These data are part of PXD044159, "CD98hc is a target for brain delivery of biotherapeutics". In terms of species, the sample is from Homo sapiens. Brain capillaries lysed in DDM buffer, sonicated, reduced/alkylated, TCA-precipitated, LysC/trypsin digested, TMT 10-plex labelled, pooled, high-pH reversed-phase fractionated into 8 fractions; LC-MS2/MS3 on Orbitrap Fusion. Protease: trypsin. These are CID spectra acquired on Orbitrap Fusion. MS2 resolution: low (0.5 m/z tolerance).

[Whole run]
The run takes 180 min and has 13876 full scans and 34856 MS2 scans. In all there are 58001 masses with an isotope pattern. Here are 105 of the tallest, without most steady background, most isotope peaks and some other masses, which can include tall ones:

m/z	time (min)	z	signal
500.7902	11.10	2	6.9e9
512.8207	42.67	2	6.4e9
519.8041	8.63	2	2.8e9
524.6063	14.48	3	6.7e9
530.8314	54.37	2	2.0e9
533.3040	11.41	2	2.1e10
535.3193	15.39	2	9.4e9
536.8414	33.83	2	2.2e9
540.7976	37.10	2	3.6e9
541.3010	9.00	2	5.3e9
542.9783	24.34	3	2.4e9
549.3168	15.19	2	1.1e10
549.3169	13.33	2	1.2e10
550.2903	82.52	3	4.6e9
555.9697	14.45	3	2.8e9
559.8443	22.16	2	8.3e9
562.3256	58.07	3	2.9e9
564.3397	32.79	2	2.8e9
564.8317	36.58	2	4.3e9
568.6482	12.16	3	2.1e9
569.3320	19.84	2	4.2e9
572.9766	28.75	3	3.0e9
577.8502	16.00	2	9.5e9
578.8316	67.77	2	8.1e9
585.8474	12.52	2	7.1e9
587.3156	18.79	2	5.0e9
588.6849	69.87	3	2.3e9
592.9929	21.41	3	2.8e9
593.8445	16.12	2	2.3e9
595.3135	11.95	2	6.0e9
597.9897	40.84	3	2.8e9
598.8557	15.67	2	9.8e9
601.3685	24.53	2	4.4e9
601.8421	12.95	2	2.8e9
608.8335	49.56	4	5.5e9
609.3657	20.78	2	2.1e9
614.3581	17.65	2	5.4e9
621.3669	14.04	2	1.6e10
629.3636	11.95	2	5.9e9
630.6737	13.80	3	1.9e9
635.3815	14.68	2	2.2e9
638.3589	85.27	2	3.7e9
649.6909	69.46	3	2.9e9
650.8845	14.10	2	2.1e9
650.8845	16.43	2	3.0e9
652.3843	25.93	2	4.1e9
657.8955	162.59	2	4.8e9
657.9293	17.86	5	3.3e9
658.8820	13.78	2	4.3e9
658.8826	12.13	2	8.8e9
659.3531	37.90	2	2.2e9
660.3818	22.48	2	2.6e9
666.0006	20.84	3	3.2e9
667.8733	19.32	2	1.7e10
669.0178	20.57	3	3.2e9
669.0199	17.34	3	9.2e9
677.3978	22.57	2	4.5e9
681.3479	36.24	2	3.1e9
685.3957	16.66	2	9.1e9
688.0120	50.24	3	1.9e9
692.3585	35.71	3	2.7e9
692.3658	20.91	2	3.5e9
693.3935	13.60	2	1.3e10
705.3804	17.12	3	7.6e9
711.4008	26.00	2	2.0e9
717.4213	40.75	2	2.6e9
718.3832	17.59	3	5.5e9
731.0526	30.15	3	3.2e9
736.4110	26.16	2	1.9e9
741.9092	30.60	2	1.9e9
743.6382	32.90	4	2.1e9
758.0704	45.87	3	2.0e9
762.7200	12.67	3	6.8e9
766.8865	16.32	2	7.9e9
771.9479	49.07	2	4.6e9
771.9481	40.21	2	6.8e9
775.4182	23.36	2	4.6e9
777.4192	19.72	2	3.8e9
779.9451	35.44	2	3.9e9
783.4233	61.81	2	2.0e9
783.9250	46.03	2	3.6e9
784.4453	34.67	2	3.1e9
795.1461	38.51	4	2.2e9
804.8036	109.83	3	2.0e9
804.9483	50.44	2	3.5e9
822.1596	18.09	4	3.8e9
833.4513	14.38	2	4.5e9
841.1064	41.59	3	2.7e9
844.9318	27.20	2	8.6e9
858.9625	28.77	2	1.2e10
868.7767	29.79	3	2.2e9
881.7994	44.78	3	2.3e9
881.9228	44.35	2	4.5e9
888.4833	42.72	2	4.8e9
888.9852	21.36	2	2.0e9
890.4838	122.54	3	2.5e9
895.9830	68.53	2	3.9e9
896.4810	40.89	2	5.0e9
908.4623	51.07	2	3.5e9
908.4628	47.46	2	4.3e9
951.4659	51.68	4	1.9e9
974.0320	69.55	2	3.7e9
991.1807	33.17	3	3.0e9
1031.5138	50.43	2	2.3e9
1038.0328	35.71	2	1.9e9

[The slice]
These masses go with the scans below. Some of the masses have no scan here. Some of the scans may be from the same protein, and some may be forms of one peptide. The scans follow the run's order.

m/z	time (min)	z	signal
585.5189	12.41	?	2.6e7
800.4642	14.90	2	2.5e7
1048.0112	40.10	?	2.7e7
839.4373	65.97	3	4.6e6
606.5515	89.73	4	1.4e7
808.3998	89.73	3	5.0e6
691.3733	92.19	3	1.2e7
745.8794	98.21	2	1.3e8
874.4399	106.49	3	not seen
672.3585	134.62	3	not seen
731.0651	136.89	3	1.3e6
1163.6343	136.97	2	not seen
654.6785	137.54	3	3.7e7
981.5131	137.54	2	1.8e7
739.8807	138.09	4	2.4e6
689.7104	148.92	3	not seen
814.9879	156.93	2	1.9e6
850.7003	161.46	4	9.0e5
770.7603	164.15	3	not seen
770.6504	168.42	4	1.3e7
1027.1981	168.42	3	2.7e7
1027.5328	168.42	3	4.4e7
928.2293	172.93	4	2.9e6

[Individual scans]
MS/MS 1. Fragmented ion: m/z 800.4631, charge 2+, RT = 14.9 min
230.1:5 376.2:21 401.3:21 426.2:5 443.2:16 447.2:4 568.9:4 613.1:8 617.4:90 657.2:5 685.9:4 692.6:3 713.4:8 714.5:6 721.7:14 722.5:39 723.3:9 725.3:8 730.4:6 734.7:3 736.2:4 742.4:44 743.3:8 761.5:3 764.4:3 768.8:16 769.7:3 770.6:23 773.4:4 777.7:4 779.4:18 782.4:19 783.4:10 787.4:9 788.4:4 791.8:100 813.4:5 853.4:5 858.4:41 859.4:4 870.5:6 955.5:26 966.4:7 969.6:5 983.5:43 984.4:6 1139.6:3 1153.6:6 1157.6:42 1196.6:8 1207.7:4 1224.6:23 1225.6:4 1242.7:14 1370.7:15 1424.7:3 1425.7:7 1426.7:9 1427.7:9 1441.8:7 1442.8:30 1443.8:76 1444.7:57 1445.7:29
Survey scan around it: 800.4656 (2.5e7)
Labelled peaks:
m/z 376.2: y1
m/z 401.3: b2
m/z 725.3: b5-NH3
m/z 742.4: b5
m/z 743.3: b5 13C
m/z 791.8: p-H2O^2
m/z 853.4: b6-H2O
m/z 858.4: y5
m/z 859.4: y5 13C
m/z 969.6: y6-H2O
m/z 1196.6: a9
m/z 1207.7: b9-NH3
m/z 1224.6: b9
m/z 1225.6: b9 13C
Candidate sequences:
  (tmt)-GNIVEEQPQK(tmt) - less likely, 35%
  (tmt)-GNIVEQEPQK(tmt) - less likely, 5%
From: Nuclear protein MDM1 (MDM1, Q8TC05), if the peptide is right

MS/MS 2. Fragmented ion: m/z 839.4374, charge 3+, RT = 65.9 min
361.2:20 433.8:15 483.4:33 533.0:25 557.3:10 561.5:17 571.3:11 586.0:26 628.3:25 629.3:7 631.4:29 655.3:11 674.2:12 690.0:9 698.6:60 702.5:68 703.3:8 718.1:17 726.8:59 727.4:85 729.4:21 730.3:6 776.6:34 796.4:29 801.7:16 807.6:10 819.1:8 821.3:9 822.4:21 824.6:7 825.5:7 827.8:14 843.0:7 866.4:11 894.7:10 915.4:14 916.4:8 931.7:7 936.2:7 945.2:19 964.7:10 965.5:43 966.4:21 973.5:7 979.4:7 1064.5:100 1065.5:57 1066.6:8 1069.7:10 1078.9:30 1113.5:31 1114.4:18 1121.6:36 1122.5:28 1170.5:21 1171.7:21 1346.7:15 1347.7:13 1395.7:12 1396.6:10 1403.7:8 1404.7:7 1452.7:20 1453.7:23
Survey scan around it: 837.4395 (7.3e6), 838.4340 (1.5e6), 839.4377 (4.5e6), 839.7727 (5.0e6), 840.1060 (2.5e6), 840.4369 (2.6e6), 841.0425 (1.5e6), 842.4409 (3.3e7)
Labelled peaks:
m/z 361.2: y3
m/z 433.8: b8^2
m/z 483.4: b9^2
m/z 557.3: y11^2
m/z 571.3: y5
m/z 586.0: y12^2
m/z 628.3: y6
m/z 629.3: y6 13C
m/z 655.3: b5
m/z 698.6: y14^2
m/z 702.5: b14^2
m/z 726.8: y15^2
m/z 729.4: y7
m/z 730.3: y7 13C
m/z 776.6: y16^2
m/z 801.7: b16^2
m/z 866.4: b8
m/z 894.7: b18^2
m/z 915.4: y9
m/z 916.4: y9 13C
m/z 931.7: y20^2
m/z 945.2: b19^2
m/z 965.5: b9
m/z 966.4: b9 13C
m/z 973.5: b20^2
m/z 1064.5: b10
m/z 1065.5: b10 13C
m/z 1069.7: b22-H2O^2
m/z 1113.5: y11
m/z 1114.4: y11 13C
m/z 1121.6: b11
m/z 1122.5: b11 13C
m/z 1170.5: y12
m/z 1346.7: b13
m/z 1347.7: b13 13C
m/z 1395.7: y14
m/z 1396.6: y14 13C
m/z 1403.7: b14
m/z 1404.7: b14 13C
m/z 1452.7: y15
Candidate sequences:
  (tmt)-TGPP(ox)GPGGVVGPQGPTGETGPIGER - more likely than not, 65%
  (tmt)-TGPPGP(ox)GGVVGPQGPTGETGPIGER - less likely, 5%
From: Collagen alpha-1(XI) chain (COL11A1, P12107), if the peptide is right

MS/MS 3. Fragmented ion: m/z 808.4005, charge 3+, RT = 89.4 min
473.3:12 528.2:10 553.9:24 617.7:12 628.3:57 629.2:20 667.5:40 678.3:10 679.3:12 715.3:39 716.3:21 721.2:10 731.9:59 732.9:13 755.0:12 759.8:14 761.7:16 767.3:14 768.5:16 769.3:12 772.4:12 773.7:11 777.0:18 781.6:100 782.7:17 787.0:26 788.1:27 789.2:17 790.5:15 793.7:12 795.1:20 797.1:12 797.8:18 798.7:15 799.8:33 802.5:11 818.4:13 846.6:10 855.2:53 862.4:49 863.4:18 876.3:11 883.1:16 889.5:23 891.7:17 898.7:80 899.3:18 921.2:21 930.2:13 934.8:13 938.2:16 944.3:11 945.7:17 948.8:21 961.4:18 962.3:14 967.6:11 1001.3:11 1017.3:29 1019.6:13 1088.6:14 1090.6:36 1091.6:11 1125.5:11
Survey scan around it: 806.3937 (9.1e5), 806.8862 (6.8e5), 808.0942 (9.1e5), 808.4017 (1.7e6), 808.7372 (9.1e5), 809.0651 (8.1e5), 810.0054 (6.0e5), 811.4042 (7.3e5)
Labelled peaks:
m/z 553.9: b8^2
m/z 628.3: y6
m/z 629.2: y6 13C
m/z 667.5: b10^2
m/z 715.3: y7
m/z 716.3: y7 13C
m/z 731.9: b11^2
m/z 781.6: b12^2
m/z 855.2: b13^2
m/z 862.4: y8
m/z 863.4: y8 13C
m/z 898.7: b14^2
m/z 961.4: y9
m/z 962.3: y9 13C
m/z 1090.6: y10
m/z 1091.6: y10 13C
Candidate sequences:
  (tmt)-YGGLHFSDQVEVFSPPGSDR - highly likely, 90%
From: Collagen alpha-2(VI) chain (COL6A2, P12110)

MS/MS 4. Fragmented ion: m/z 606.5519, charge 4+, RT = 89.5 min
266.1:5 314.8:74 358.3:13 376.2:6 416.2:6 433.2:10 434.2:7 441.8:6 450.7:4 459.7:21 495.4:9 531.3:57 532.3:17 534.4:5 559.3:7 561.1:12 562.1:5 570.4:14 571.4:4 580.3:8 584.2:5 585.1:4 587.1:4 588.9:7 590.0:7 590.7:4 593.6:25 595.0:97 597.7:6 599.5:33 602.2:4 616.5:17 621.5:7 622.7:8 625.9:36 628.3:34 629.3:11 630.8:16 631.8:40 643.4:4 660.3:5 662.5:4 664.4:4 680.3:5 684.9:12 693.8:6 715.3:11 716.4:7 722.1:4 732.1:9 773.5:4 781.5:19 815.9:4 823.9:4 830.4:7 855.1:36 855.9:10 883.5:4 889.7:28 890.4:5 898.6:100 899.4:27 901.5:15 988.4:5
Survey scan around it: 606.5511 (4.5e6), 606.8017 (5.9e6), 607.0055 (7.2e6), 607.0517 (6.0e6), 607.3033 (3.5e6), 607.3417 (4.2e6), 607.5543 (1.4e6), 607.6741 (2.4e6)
The same neutral mass as scan 3, at another charge and at about the same time. Recurring here: that scan's b11^2, b12^2, b13^2, b14^2, y6 and y7.
Labelled peaks:
m/z 314.8: y6^2
m/z 358.3: y7^2
m/z 416.2: y4-H2O
m/z 531.3: y5
m/z 532.3: y5 13C
m/z 595.0: y11^2
m/z 628.3: y6
m/z 629.3: y6 13C
m/z 715.3: y7
m/z 732.1: b11^2
m/z 781.5: b12^2
m/z 855.1: b13^2
m/z 889.7: b14-H2O^2
m/z 898.6: b14^2
Candidate sequences:
  (tmt)-YGGLHFSDQVEVFSPPGSDR - almost certain, 99%
From: Collagen alpha-2(VI) chain (COL6A2, P12110)

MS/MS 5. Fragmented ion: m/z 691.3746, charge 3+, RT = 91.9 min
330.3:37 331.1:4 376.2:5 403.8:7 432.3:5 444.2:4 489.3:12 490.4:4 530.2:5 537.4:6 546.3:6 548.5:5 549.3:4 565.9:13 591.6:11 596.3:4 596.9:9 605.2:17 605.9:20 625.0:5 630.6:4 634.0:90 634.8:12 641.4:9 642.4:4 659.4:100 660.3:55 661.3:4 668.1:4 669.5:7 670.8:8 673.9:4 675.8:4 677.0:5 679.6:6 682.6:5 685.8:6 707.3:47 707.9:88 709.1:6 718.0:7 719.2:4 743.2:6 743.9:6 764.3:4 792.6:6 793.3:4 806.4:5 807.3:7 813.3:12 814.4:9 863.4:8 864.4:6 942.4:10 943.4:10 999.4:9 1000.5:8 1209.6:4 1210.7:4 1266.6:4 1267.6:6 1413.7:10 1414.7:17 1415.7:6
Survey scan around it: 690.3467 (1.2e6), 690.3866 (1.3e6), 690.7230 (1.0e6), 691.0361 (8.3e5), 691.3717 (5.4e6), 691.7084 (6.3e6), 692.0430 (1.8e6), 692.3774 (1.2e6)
Labelled peaks:
m/z 330.3: a1
m/z 376.2: y1
m/z 403.8: y5^2
m/z 432.3: y6^2
m/z 489.3: y2
m/z 490.4: y2 13C
m/z 530.2: b3
m/z 537.4: y8^2
m/z 546.3: y3
m/z 565.9: y9^2
m/z 596.3: b10-H2O^2
m/z 605.2: b10^2
m/z 634.0: b11^2
m/z 641.4: y4-H2O
m/z 659.4: y4
m/z 660.3: y4 13C
m/z 707.3: b12^2
m/z 792.6: b14^2
m/z 806.4: y5
m/z 813.3: b6
m/z 863.4: y6
m/z 942.4: b7
m/z 999.4: b8
m/z 1209.6: b10
m/z 1266.6: b11
m/z 1413.7: b12
Candidate sequences:
  (tmt)-QGDP(ox)GIEGPIGFP(ox)GP(ox)K(tmt) - more likely than not, 70%
From: Collagen alpha-2(VI) chain (COL6A2, P12110), if the peptide is right

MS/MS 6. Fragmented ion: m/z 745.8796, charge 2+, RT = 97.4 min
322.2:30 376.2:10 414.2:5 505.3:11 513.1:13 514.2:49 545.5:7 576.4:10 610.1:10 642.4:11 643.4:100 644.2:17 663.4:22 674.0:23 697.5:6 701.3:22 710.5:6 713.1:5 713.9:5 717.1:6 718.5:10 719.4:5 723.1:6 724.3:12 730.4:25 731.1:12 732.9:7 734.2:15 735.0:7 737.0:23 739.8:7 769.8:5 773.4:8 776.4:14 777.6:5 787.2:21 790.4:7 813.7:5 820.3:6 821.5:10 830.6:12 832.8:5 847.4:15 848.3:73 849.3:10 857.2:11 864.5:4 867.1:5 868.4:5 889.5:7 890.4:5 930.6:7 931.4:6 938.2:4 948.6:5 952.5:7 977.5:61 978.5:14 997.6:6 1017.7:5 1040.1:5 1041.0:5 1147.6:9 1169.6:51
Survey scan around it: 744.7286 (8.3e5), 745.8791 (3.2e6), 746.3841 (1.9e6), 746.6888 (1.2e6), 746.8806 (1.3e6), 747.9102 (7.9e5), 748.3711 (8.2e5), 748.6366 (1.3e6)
Labelled peaks: no ion series assigned
Candidate sequences: not identified

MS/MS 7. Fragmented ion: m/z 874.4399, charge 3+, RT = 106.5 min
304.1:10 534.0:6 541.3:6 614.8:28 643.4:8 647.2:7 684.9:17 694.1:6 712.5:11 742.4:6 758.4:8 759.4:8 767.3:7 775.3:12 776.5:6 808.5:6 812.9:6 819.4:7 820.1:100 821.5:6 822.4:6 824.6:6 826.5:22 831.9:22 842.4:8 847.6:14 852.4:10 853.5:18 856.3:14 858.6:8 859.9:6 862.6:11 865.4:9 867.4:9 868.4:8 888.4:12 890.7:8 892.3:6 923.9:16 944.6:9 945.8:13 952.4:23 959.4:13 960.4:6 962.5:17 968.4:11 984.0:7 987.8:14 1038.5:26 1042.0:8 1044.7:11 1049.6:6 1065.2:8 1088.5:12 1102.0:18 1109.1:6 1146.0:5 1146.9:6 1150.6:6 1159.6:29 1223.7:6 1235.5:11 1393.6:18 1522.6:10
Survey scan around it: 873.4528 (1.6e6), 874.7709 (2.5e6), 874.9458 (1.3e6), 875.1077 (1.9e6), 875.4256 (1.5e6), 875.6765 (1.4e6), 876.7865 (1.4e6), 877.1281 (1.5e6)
Labelled peaks:
m/z 304.1: y2
m/z 534.0: y4
m/z 614.8: b9^2
m/z 643.4: b10^2
m/z 647.2: y5
m/z 684.9: b11-H2O^2
m/z 694.1: b11^2
m/z 712.5: b5
m/z 767.3: b12^2
m/z 775.3: y6
m/z 776.5: y6 13C
m/z 821.5: y14-H2O^2
m/z 831.9: b13^2
m/z 865.4: y15-NH3^2 or y15-H2O^2
m/z 867.4: b14^2
m/z 888.4: y7
m/z 923.9: b15^2
m/z 944.6: b7-H2O
m/z 959.4: y8
m/z 960.4: y8 13C
m/z 962.5: b7
m/z 987.8: b16^2
m/z 1044.7: b17^2
m/z 1088.5: y9
m/z 1102.0: b18^2
m/z 1146.9: y20^2
m/z 1150.6: b19-H2O^2
m/z 1159.6: b19^2
m/z 1235.5: y10
m/z 1393.6: y12
m/z 1522.6: y13
Candidate sequences:
  (tmt)-VGVVQYSHEGTFEAIQLDDER - almost certain, 99%
From: Collagen alpha-2(VI) chain (COL6A2, P12110)

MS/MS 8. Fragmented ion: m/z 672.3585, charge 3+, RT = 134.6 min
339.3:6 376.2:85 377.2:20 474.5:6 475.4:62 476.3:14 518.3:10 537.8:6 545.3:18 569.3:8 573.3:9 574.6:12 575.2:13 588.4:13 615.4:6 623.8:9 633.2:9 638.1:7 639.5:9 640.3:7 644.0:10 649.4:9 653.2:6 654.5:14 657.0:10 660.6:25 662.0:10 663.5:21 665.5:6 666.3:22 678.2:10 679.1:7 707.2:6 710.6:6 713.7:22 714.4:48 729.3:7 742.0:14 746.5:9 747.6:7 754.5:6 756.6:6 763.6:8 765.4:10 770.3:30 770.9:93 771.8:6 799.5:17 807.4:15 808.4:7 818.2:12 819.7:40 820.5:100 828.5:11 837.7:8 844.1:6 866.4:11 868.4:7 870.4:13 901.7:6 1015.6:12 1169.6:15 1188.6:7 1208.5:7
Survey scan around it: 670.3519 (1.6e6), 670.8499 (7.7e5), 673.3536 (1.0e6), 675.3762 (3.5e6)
Labelled peaks:
m/z 376.2: y1
m/z 660.6: y3
m/z 662.0: y8^2
m/z 666.3: p-H2O^3
m/z 678.2: b9^2
m/z 710.6: y9^2
m/z 742.0: b10^2
m/z 819.7: y11^2
m/z 820.5: y4
Candidate sequences:
  (tmt)-FFAPEC(cam)GRC(cam)QRK(tmt) at M+1 - less likely, 20%
  (tmt)-K(tmt)YGITEDC(cam)TSLNR - less likely, 5%

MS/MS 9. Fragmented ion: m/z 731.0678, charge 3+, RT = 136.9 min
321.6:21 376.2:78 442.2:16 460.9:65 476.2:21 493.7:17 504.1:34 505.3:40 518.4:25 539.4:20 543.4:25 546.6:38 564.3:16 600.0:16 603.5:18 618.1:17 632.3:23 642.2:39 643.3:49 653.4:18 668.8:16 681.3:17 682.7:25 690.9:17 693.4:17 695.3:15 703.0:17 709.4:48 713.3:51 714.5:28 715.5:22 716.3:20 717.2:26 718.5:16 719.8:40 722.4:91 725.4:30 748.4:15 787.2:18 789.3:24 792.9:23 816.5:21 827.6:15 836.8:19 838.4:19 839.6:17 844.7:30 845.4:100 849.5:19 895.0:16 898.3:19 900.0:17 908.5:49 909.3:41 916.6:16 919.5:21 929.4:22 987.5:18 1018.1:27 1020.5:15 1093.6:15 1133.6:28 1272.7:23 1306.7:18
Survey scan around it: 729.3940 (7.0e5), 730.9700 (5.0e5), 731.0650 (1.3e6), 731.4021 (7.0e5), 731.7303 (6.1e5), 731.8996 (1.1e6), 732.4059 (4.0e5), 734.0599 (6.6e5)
Labelled peaks:
m/z 321.6: y3^2
m/z 376.2: y1
m/z 460.9: y5^2
m/z 493.7: b8^2
m/z 505.3: y2
m/z 518.4: y6^2
m/z 603.5: y8^2
m/z 642.2: y3
m/z 725.4: p-H2O^3
m/z 789.3: y4
m/z 816.5: b6
m/z 908.5: b15^2
m/z 929.4: b7
Candidate sequences:
  (tmt)-DVTVTAIGIGDMFHEK(tmt) - almost certain, 99%
From: Collagen alpha-2(VI) chain (COL6A2, P12110)

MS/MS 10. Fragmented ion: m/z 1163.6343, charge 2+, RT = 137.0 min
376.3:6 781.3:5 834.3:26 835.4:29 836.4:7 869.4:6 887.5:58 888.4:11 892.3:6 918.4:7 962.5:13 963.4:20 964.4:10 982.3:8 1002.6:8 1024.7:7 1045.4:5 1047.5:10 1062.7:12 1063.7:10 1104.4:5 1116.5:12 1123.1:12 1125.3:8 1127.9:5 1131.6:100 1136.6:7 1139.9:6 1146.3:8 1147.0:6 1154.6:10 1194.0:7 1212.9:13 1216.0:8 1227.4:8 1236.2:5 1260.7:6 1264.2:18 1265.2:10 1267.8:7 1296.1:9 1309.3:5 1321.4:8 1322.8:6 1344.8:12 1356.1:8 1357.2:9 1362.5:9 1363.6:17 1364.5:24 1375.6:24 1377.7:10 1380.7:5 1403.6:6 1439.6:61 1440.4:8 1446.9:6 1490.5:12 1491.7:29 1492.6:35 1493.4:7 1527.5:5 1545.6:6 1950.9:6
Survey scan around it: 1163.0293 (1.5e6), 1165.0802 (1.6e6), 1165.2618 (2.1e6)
Labelled peaks:
m/z 376.3: y1
m/z 869.4: y6-H2O
m/z 887.5: y6
m/z 888.4: y6 13C
m/z 982.3: b6
m/z 1002.6: y7
m/z 1116.5: y8
m/z 1154.6: p-H2O^2
m/z 1344.8: y10
m/z 1439.6: b10
m/z 1440.4: b10 13C
m/z 1950.9: b15
Candidate sequences:
  (tmt)-ILYM(ox)TDEVNDPSLTIK(tmt) - highly likely, 90%
From: Cytochrome c oxidase subunit 2 (MT-CO2, P00403)

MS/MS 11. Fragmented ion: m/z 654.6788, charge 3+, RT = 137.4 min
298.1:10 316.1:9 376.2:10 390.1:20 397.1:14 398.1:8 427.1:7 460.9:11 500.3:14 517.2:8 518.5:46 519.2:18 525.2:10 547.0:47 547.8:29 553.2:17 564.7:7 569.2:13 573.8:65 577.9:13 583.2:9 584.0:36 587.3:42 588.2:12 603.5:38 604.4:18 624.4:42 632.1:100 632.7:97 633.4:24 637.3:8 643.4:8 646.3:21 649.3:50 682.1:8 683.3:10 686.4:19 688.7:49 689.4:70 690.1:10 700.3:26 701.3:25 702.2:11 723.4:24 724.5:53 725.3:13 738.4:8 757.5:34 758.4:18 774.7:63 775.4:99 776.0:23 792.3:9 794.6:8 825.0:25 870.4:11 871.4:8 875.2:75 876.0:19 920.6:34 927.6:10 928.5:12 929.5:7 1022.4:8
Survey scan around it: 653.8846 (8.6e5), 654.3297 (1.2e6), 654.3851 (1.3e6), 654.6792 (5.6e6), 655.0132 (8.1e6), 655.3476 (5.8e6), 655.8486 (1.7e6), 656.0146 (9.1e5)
Against scan 9, the neutral mass is about 229.17 Da lighter. Recurring here: scan 9's y1, y5^2, y6^2 and y8^2. Shifted by that mass: that scan's b7 to 700.3.
Labelled peaks:
m/z 298.1: b3-H2O
m/z 316.1: b3
m/z 376.2: y1
m/z 460.9: y5^2
m/z 518.5: y6^2
m/z 547.0: y7^2
m/z 587.3: b6 or b12^2
m/z 603.5: y8^2
m/z 632.1: y9^2
m/z 688.7: y10^2
m/z 700.3: b7
m/z 757.5: b8
m/z 758.4: b8 13C
m/z 774.7: y12^2
m/z 870.4: b9
m/z 871.4: b9 13C
m/z 920.6: y5
m/z 927.6: b10
Candidate sequences:
  DVTVTAIGIGDMFHEK(tmt) - almost certain, 99%
From: Collagen alpha-2(VI) chain (COL6A2, P12110)

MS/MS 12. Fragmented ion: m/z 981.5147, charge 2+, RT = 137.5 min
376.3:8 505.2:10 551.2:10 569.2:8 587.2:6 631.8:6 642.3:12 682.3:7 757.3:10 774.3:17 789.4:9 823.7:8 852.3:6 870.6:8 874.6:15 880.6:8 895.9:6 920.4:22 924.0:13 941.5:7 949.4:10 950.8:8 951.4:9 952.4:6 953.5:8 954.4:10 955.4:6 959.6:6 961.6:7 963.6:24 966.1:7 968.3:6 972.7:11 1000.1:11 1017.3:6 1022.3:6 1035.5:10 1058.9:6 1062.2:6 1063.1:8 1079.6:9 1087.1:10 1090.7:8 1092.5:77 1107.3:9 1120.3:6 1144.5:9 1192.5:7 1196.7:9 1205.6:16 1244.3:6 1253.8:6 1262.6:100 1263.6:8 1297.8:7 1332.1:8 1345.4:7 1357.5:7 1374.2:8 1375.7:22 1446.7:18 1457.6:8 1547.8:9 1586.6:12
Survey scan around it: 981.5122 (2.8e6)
Same neutral mass as scan 11, at another charge and at about the same time. Recurring here: that scan's b8, b9, y1, y5, y9^2 and y12^2.
Labelled peaks:
m/z 376.3: y1
m/z 505.2: y2
m/z 569.2: b6-H2O
m/z 587.2: b6
m/z 631.8: y9^2
m/z 642.3: y3
m/z 682.3: b7-H2O
m/z 757.3: b8
m/z 774.3: y12^2
m/z 789.4: y4
m/z 852.3: b9-H2O
m/z 870.6: b9
m/z 874.6: y14^2
m/z 920.4: y5
m/z 924.0: y15^2
m/z 972.7: p-H2O^2
m/z 1035.5: y6
m/z 1092.5: y7
m/z 1205.6: y8
m/z 1262.6: y9
m/z 1263.6: y9 13C
m/z 1375.7: y10
m/z 1446.7: y11
m/z 1457.6: b14
m/z 1547.8: y12
m/z 1586.6: b15
Candidate sequences:
  DVTVTAIGIGDMFHEK(tmt) - almost certain, 99%
From: Collagen alpha-2(VI) chain (COL6A2, P12110)

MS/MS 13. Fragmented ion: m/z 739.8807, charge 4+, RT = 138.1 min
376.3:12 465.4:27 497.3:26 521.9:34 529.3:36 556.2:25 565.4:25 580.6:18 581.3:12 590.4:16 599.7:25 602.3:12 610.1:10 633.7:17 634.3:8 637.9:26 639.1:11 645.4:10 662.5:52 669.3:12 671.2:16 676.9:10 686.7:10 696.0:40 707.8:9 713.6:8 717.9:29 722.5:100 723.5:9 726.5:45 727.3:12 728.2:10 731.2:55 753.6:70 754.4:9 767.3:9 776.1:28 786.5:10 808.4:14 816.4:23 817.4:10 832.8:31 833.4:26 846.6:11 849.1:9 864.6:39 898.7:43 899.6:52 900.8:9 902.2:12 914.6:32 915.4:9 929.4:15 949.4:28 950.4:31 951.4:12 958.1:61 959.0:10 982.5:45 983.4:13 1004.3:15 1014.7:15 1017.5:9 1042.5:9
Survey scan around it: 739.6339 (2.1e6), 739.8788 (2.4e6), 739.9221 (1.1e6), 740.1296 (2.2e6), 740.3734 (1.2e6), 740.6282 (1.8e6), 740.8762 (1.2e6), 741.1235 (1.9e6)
Labelled peaks:
m/z 376.3: y1
m/z 602.3: b4
m/z 662.5: y10^2
m/z 726.5: y11^2
m/z 753.6: b12^2
m/z 776.1: y12^2
m/z 816.4: b6
m/z 832.8: y13^2
m/z 914.6: y14^2
m/z 929.4: b7
m/z 958.1: y15^2
m/z 982.5: b17^2
m/z 1042.5: b8
Candidate sequences:
  (tmt)-ADSVVDLLSYNVQGSGETTYDHK(tmt) - almost certain, 99%
From: Apolipoprotein B-100 (APOB, P04114)

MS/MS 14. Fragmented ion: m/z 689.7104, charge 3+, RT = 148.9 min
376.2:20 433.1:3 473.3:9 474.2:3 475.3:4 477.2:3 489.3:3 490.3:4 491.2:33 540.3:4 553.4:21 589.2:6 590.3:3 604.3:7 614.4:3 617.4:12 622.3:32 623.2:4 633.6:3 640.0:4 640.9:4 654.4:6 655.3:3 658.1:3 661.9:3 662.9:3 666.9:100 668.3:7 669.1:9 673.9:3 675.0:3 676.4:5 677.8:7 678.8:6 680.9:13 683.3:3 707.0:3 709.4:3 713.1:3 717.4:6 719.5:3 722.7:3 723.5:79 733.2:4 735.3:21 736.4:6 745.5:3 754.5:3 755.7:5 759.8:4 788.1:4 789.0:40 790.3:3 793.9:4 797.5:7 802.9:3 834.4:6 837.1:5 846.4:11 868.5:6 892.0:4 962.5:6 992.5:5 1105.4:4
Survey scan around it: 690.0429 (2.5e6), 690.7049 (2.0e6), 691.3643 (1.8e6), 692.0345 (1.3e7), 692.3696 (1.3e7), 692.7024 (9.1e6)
Labelled peaks:
m/z 376.2: y1
m/z 473.3: y2-H2O or y6-NH3^2
m/z 491.2: y2
m/z 553.4: b7^2
m/z 617.4: b8^2
m/z 622.3: y3
m/z 623.2: y3 13C
m/z 666.9: b9^2
m/z 717.4: y4-H2O
m/z 723.5: b10^2
m/z 735.3: y4
m/z 789.0: b11^2
m/z 834.4: y5
m/z 846.4: b5-H2O or b12^2
m/z 962.5: y6
m/z 992.5: b6
m/z 1105.4: b7
Candidate sequences:
  (tmt)-YEVDQQIQVLMDK(tmt) - almost certain, 99%
From: Apolipoprotein B-100 (APOB, P04114)

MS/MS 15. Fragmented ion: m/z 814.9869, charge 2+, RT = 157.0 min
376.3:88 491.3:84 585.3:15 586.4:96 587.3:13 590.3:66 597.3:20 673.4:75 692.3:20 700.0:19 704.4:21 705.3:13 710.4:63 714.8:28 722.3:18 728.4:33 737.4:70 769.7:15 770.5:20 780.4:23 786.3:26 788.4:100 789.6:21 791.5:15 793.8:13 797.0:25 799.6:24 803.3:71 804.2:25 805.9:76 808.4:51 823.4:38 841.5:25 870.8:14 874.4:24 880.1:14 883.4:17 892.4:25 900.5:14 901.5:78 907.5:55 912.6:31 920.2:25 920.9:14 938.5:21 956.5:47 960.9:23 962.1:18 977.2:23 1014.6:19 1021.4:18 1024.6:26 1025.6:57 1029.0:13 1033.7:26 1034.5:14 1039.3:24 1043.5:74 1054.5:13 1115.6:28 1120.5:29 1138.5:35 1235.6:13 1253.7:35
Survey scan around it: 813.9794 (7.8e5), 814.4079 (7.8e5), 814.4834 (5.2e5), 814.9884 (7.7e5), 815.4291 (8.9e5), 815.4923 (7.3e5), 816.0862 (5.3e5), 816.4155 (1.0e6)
Labelled peaks:
m/z 376.3: y1
m/z 586.4: y3
m/z 587.3: y3 13C
m/z 597.3: b6-H2O
m/z 673.4: y4
m/z 710.4: b7-H2O
m/z 728.4: b7
m/z 770.5: y5-H2O
m/z 788.4: y5
m/z 789.6: y5 13C
m/z 805.9: p-H2O^2
m/z 841.5: b8
m/z 901.5: y6
m/z 938.5: b9-H2O
m/z 956.5: b9
m/z 1014.6: y7
m/z 1025.6: b10-H2O
m/z 1043.5: b10
m/z 1115.6: y8
m/z 1235.6: b12-H2O
m/z 1253.7: b12
Candidate sequences:
  TLADLTLLDSPIK(tmt) - almost certain, 99%
From: Apolipoprotein B-100 (APOB, P04114)

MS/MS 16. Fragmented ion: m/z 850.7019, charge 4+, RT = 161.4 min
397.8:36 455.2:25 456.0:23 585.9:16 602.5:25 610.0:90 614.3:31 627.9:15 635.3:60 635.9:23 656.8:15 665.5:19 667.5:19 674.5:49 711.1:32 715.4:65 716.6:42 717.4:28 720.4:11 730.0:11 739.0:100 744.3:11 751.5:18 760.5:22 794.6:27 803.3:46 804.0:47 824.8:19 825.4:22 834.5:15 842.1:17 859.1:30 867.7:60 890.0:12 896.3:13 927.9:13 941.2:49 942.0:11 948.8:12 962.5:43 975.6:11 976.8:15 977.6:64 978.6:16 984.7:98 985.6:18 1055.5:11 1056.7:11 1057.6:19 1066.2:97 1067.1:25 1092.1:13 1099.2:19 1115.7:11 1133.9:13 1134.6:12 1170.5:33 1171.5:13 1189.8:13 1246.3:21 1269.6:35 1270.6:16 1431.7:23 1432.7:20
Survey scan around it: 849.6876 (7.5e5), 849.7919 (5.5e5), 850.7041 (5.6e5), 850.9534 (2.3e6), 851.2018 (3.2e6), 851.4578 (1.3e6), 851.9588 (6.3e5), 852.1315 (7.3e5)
Labelled peaks:
m/z 397.8: y5^2
m/z 585.9: b10^2
m/z 610.0: y9^2
m/z 614.3: b4
m/z 627.9: y14^3
m/z 656.8: y15^3
m/z 674.5: y10^2
m/z 711.1: y16^3
m/z 715.4: b5
m/z 739.0: y11^2
m/z 744.3: y17^3
m/z 751.5: b13-H2O^2
m/z 760.5: b13^2
m/z 794.6: y5
m/z 803.3: y12^2
m/z 867.7: y13^2
m/z 941.2: y14^2
m/z 962.5: b16^2
m/z 975.6: y15-H2O^2
m/z 984.7: y15^2
m/z 1055.5: b9
m/z 1066.2: y16^2
m/z 1115.7: y17^2
m/z 1170.5: b10
m/z 1171.5: b10 13C
m/z 1189.8: b20^2
m/z 1246.3: b21^2
m/z 1269.6: b11
m/z 1270.6: b11 13C
Candidate sequences:
  (tmt)-LGTITPDGADVYSFQEEEPVLDPHLAK(tmt) - almost certain, 99%
From: Ubiquitin carboxyl-terminal hydrolase 13 (USP13, Q92995)

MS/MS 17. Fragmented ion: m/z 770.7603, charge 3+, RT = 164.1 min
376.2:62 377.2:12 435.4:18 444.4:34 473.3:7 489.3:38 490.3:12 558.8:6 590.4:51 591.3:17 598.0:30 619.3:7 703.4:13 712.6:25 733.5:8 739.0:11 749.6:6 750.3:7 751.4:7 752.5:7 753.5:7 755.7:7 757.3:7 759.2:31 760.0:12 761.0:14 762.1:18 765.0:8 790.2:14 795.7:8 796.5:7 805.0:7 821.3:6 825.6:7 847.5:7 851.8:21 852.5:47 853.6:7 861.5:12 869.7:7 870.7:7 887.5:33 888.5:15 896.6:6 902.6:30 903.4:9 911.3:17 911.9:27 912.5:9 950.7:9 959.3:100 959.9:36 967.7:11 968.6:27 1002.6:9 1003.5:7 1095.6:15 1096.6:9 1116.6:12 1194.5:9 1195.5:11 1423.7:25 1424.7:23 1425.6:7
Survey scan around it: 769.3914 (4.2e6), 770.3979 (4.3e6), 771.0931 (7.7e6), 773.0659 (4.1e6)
Against scan 10, the neutral mass is about 15.99 Da lighter. Recurring here: scan 10's y1, y6, y7 and y8. Shifted by that mass: scan 10's b10 to 1423.7.
Labelled peaks:
m/z 376.2: y1
m/z 377.2: y1 13C
m/z 444.4: y6^2
m/z 489.3: y2
m/z 490.3: y2 13C
m/z 558.8: y8^2
m/z 590.4: y3
m/z 598.0: b8^2
m/z 619.3: b3
m/z 703.4: y4
m/z 712.6: b10^2
m/z 750.3: b4
m/z 761.0: b11^2
m/z 887.5: y6
m/z 888.5: y6 13C
m/z 902.6: b14-H2O^2
m/z 911.9: b14^2
m/z 959.3: b15-H2O^2
m/z 1002.6: y7
m/z 1003.5: y7 13C
m/z 1095.6: b7
m/z 1096.6: b7 13C
m/z 1116.6: y8
m/z 1194.5: b8
m/z 1423.7: b10
m/z 1424.7: b10 13C
Candidate sequences:
  (tmt)-ILYMTDEVNDPSLTIK(tmt) - almost certain, 99%
From: Cytochrome c oxidase subunit 2 (MT-CO2, P00403)

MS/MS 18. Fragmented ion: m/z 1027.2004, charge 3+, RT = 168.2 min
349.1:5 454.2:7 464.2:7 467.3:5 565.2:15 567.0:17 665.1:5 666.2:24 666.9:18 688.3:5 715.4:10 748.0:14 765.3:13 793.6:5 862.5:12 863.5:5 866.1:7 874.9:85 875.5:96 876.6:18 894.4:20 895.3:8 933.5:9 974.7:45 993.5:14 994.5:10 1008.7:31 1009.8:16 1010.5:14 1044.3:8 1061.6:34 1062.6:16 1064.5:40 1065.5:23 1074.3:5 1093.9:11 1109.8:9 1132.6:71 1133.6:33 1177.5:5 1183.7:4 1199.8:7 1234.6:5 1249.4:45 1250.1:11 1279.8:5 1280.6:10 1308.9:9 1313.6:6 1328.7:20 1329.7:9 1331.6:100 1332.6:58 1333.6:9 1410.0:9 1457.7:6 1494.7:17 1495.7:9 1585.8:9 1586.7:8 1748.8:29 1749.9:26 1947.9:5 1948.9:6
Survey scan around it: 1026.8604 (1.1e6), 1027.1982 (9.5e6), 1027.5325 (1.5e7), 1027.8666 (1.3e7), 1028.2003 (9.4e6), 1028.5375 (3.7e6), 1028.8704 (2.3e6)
Labelled peaks:
m/z 349.1: y3
m/z 464.2: y4
m/z 467.3: b7^2
m/z 565.2: y5
m/z 567.0: b9^2
m/z 666.2: y13^2
m/z 715.4: b5
m/z 748.0: y14^2
m/z 765.3: y7
m/z 793.6: b13^2
m/z 862.5: b6
m/z 863.5: b6 13C
m/z 866.1: b14-H2O^2
m/z 874.9: b14^2
m/z 894.4: y8
m/z 895.3: y8 13C
m/z 933.5: b7
m/z 974.7: y18^2
m/z 993.5: y9
m/z 994.5: y9 13C
m/z 1008.7: b17^2
m/z 1010.5: y19^2
m/z 1044.3: b18^2
m/z 1061.6: b8
m/z 1062.6: b8 13C
m/z 1064.5: y10
m/z 1065.5: y10 13C
m/z 1074.3: y20^2
m/z 1093.9: b19^2
m/z 1109.8: y21^2
m/z 1132.6: b9
m/z 1133.6: b9 13C
m/z 1177.5: y11
m/z 1199.8: b21-H2O^2
m/z 1234.6: y12
m/z 1249.4: b22-H2O^2
m/z 1308.9: b23^2
m/z 1313.6: y13-H2O
m/z 1328.7: b11
m/z 1329.7: b11 13C
m/z 1331.6: y13
m/z 1410.0: b25^2
m/z 1457.7: b12
m/z 1494.7: y14
m/z 1495.7: y14 13C
m/z 1585.8: b13
m/z 1586.7: b13 13C
m/z 1748.8: b14
m/z 1749.9: b14 13C
m/z 1947.9: y18
m/z 1948.9: y18 13C
Candidate sequences:
  (tmt)-VSGELFAQAPVEQYPGIAVETVTDSSR - almost certain, 99%
From: Adaptin ear-binding coat-associated protein 1 (NECAP1, Q8NC96)

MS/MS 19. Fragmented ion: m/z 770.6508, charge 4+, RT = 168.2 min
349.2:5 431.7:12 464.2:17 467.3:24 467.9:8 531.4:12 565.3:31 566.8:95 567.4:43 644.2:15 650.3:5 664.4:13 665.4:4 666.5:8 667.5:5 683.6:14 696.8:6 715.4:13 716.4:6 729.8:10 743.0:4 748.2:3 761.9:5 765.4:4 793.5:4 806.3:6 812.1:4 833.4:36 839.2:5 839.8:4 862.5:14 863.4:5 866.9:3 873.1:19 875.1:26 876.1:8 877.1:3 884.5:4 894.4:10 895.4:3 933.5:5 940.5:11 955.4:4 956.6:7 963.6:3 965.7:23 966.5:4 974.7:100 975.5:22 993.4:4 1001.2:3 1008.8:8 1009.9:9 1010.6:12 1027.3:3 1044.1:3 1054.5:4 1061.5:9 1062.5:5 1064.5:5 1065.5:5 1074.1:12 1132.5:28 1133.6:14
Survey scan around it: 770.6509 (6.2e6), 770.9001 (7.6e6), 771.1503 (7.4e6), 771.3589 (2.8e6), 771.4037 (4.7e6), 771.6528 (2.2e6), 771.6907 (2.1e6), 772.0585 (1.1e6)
The same neutral mass as scan 18, in a different charge state and at about the same time. Shared peaks include scan 18's y5, y7, y8, y9, y10, y13^2, y18^2 and y20^2.
Labelled peaks:
m/z 349.2: y3
m/z 464.2: y4
m/z 467.3: b7^2
m/z 531.4: b8^2
m/z 565.3: y5
m/z 566.8: b9^2
m/z 664.4: y6
m/z 665.4: y6 13C
m/z 666.5: y13^2
m/z 715.4: b5
m/z 716.4: b5 13C
m/z 765.4: y7
m/z 793.5: b13^2
m/z 812.1: y15^2
m/z 862.5: b6
m/z 863.4: b6 13C
m/z 875.1: b14^2
m/z 894.4: y8
m/z 895.4: y8 13C
m/z 933.5: b7
m/z 965.7: y18-H2O^2
m/z 974.7: y18^2
m/z 993.4: y9
m/z 1009.9: y19^2
m/z 1044.1: b18^2
m/z 1061.5: b8
m/z 1062.5: b8 13C
m/z 1064.5: y10
m/z 1074.1: y20^2
m/z 1132.5: b9
m/z 1133.6: b9 13C
Candidate sequences:
  (tmt)-VSGELFAQAPVEQYPGIAVETVTDSSR - almost certain, 99%
From: Adaptin ear-binding coat-associated protein 1 (NECAP1, Q8NC96)

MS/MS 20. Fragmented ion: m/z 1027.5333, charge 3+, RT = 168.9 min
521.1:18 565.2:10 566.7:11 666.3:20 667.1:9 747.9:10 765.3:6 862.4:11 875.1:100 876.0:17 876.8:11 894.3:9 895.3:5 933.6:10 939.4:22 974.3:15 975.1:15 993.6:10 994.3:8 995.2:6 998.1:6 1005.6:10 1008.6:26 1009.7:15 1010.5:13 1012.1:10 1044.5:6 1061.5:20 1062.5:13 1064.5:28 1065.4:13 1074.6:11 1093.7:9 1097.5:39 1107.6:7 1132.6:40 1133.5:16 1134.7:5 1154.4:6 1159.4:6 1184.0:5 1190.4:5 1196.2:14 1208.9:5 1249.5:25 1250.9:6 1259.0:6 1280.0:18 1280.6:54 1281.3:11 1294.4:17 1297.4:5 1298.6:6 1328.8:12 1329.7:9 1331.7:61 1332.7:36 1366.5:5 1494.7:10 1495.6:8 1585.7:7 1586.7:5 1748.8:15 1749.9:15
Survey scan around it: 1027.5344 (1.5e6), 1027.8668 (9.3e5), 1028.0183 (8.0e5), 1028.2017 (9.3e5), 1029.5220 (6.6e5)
Labelled peaks:
m/z 565.2: y5
m/z 566.7: b9^2
m/z 666.3: y13^2
m/z 747.9: y14^2
m/z 765.3: y7
m/z 862.4: b6
m/z 875.1: b14^2
m/z 894.3: y8
m/z 895.3: y8 13C
m/z 933.6: b7
m/z 974.3: y18^2
m/z 993.6: y9
m/z 1008.6: b17^2
m/z 1061.5: b8
m/z 1062.5: b8 13C
m/z 1064.5: y10
m/z 1065.4: y10 13C
m/z 1093.7: b19^2
m/z 1132.6: b9
m/z 1133.5: b9 13C
m/z 1208.9: b21^2
m/z 1328.8: b11
m/z 1329.7: b11 13C
m/z 1331.7: y13
m/z 1494.7: y14
m/z 1495.6: y14 13C
m/z 1585.7: b13
m/z 1586.7: b13 13C
m/z 1748.8: b14
m/z 1749.9: b14 13C
Candidate sequences:
  (tmt)-VSGELFAQAPVEQYPGIAVETVTDSSR at M+1 - highly likely, 85%
From: Adaptin ear-binding coat-associated protein 1 (NECAP1, Q8NC96)

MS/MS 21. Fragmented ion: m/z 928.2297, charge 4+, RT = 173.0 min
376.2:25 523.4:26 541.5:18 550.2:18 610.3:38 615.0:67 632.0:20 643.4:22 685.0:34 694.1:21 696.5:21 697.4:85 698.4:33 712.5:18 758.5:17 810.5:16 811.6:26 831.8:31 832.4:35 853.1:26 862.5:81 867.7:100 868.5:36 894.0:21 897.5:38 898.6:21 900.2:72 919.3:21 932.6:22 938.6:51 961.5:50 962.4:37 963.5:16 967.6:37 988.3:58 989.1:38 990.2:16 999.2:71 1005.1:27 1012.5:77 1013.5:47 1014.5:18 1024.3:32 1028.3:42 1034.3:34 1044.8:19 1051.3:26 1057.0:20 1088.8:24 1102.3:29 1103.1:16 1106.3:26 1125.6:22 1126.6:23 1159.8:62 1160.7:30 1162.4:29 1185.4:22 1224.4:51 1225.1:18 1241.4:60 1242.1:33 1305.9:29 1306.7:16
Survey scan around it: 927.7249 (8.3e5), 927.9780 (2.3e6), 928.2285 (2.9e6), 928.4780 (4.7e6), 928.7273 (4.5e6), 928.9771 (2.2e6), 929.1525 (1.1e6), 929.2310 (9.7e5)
Against scan 7, the neutral mass is about 1088.59 Da heavier. The peaks in common include that scan's b10^2, b11^2, b13^2, b14^2, b16^2, b17^2, b18^2 and b19^2.
Labelled peaks:
m/z 376.2: y1
m/z 523.4: y2
m/z 550.2: b8^2
m/z 610.3: y3
m/z 615.0: b9^2
m/z 643.4: b10^2
m/z 694.1: b11^2
m/z 697.4: y4
m/z 698.4: y4 13C
m/z 712.5: b5
m/z 810.5: y5
m/z 831.8: b13^2
m/z 862.5: b21^3
m/z 867.7: b14^2
m/z 897.5: y6
m/z 898.6: y6 13C
m/z 900.2: b22^3
m/z 932.6: y14^2
m/z 938.6: b23^3
m/z 967.6: b24^3
m/z 988.3: b16^2
m/z 1012.5: y7
m/z 1013.5: y7 13C
m/z 1034.3: b26^3
m/z 1044.8: b17^2
m/z 1102.3: b18^2
m/z 1125.6: y8
m/z 1159.8: b19^2
m/z 1241.4: y20^2
Candidate sequences:
  (tmt)-VGVVQYSHEGTFEAIQLDDE(-h2o)RIDSLSSFK(tmt) - more likely than not, 80%
From: Collagen alpha-2(VI) chain (COL6A2, P12110), if the peptide is right

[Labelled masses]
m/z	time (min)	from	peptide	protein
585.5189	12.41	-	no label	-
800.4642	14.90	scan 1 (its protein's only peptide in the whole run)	(tmt)-GNIVEEQPQK(tmt) (only a guess)	MDM1, if the peptide is right (rests on one peptide)
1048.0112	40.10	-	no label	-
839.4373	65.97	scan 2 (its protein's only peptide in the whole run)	(tmt)-TGPP(ox)GPGGVVGPQGPTGETGPIGER (uncertain)	COL11A1, if the peptide is right (rests on one peptide)
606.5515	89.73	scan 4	(tmt)-YGGLHFSDQVEVFSPPGSDR	COL6A2
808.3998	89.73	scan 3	(tmt)-YGGLHFSDQVEVFSPPGSDR	COL6A2
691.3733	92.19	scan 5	(tmt)-QGDP(ox)GIEGPIGFP(ox)GP(ox)K(tmt) (uncertain)	COL6A2, if the peptide is right
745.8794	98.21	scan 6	no label	-
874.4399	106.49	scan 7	(tmt)-VGVVQYSHEGTFEAIQLDDER	COL6A2
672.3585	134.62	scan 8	(tmt)-FFAPEC(cam)GRC(cam)QRK(tmt) at M+1 (only a guess)	-
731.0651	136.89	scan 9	(tmt)-DVTVTAIGIGDMFHEK(tmt)	COL6A2
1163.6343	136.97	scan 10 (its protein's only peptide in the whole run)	(tmt)-ILYM(ox)TDEVNDPSLTIK(tmt)	MT-CO2 (rests on one peptide)
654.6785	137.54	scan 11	DVTVTAIGIGDMFHEK(tmt)	COL6A2
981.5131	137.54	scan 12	DVTVTAIGIGDMFHEK(tmt)	COL6A2
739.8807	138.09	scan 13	(tmt)-ADSVVDLLSYNVQGSGETTYDHK(tmt)	APOB
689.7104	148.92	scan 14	(tmt)-YEVDQQIQVLMDK(tmt)	APOB
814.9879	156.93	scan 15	TLADLTLLDSPIK(tmt)	APOB
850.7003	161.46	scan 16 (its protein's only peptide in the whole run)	(tmt)-LGTITPDGADVYSFQEEEPVLDPHLAK(tmt)	USP13 (rests on one peptide)
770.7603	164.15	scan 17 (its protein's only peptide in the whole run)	(tmt)-ILYMTDEVNDPSLTIK(tmt)	MT-CO2 (rests on one peptide)
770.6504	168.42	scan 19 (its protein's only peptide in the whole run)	(tmt)-VSGELFAQAPVEQYPGIAVETVTDSSR	NECAP1 (rests on one peptide)
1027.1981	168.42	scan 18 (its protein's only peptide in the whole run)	(tmt)-VSGELFAQAPVEQYPGIAVETVTDSSR	NECAP1 (rests on one peptide)
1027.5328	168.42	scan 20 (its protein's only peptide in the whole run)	(tmt)-VSGELFAQAPVEQYPGIAVETVTDSSR at M+1	NECAP1 (rests on one peptide)
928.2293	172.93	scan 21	(tmt)-VGVVQYSHEGTFEAIQLDDE(-h2o)RIDSLSSFK(tmt) (uncertain)	COL6A2, if the peptide is right

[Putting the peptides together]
- Scans 3, 4, 7, 9, 11 and 12: 3 peptides of Collagen alpha-2(VI) chain (COL6A2, P12110). These scans cover residues 96-115, 660-680 and 751-766 of its 1019 residues. Scans 5 and 21 may belong here too.
- Scans 13, 14 and 15: 3 peptides of Apolipoprotein B-100 (APOB, P04114). These scans cover residues 1393-1415, 2013-2025 and 2348-2360 of its 4563 residues.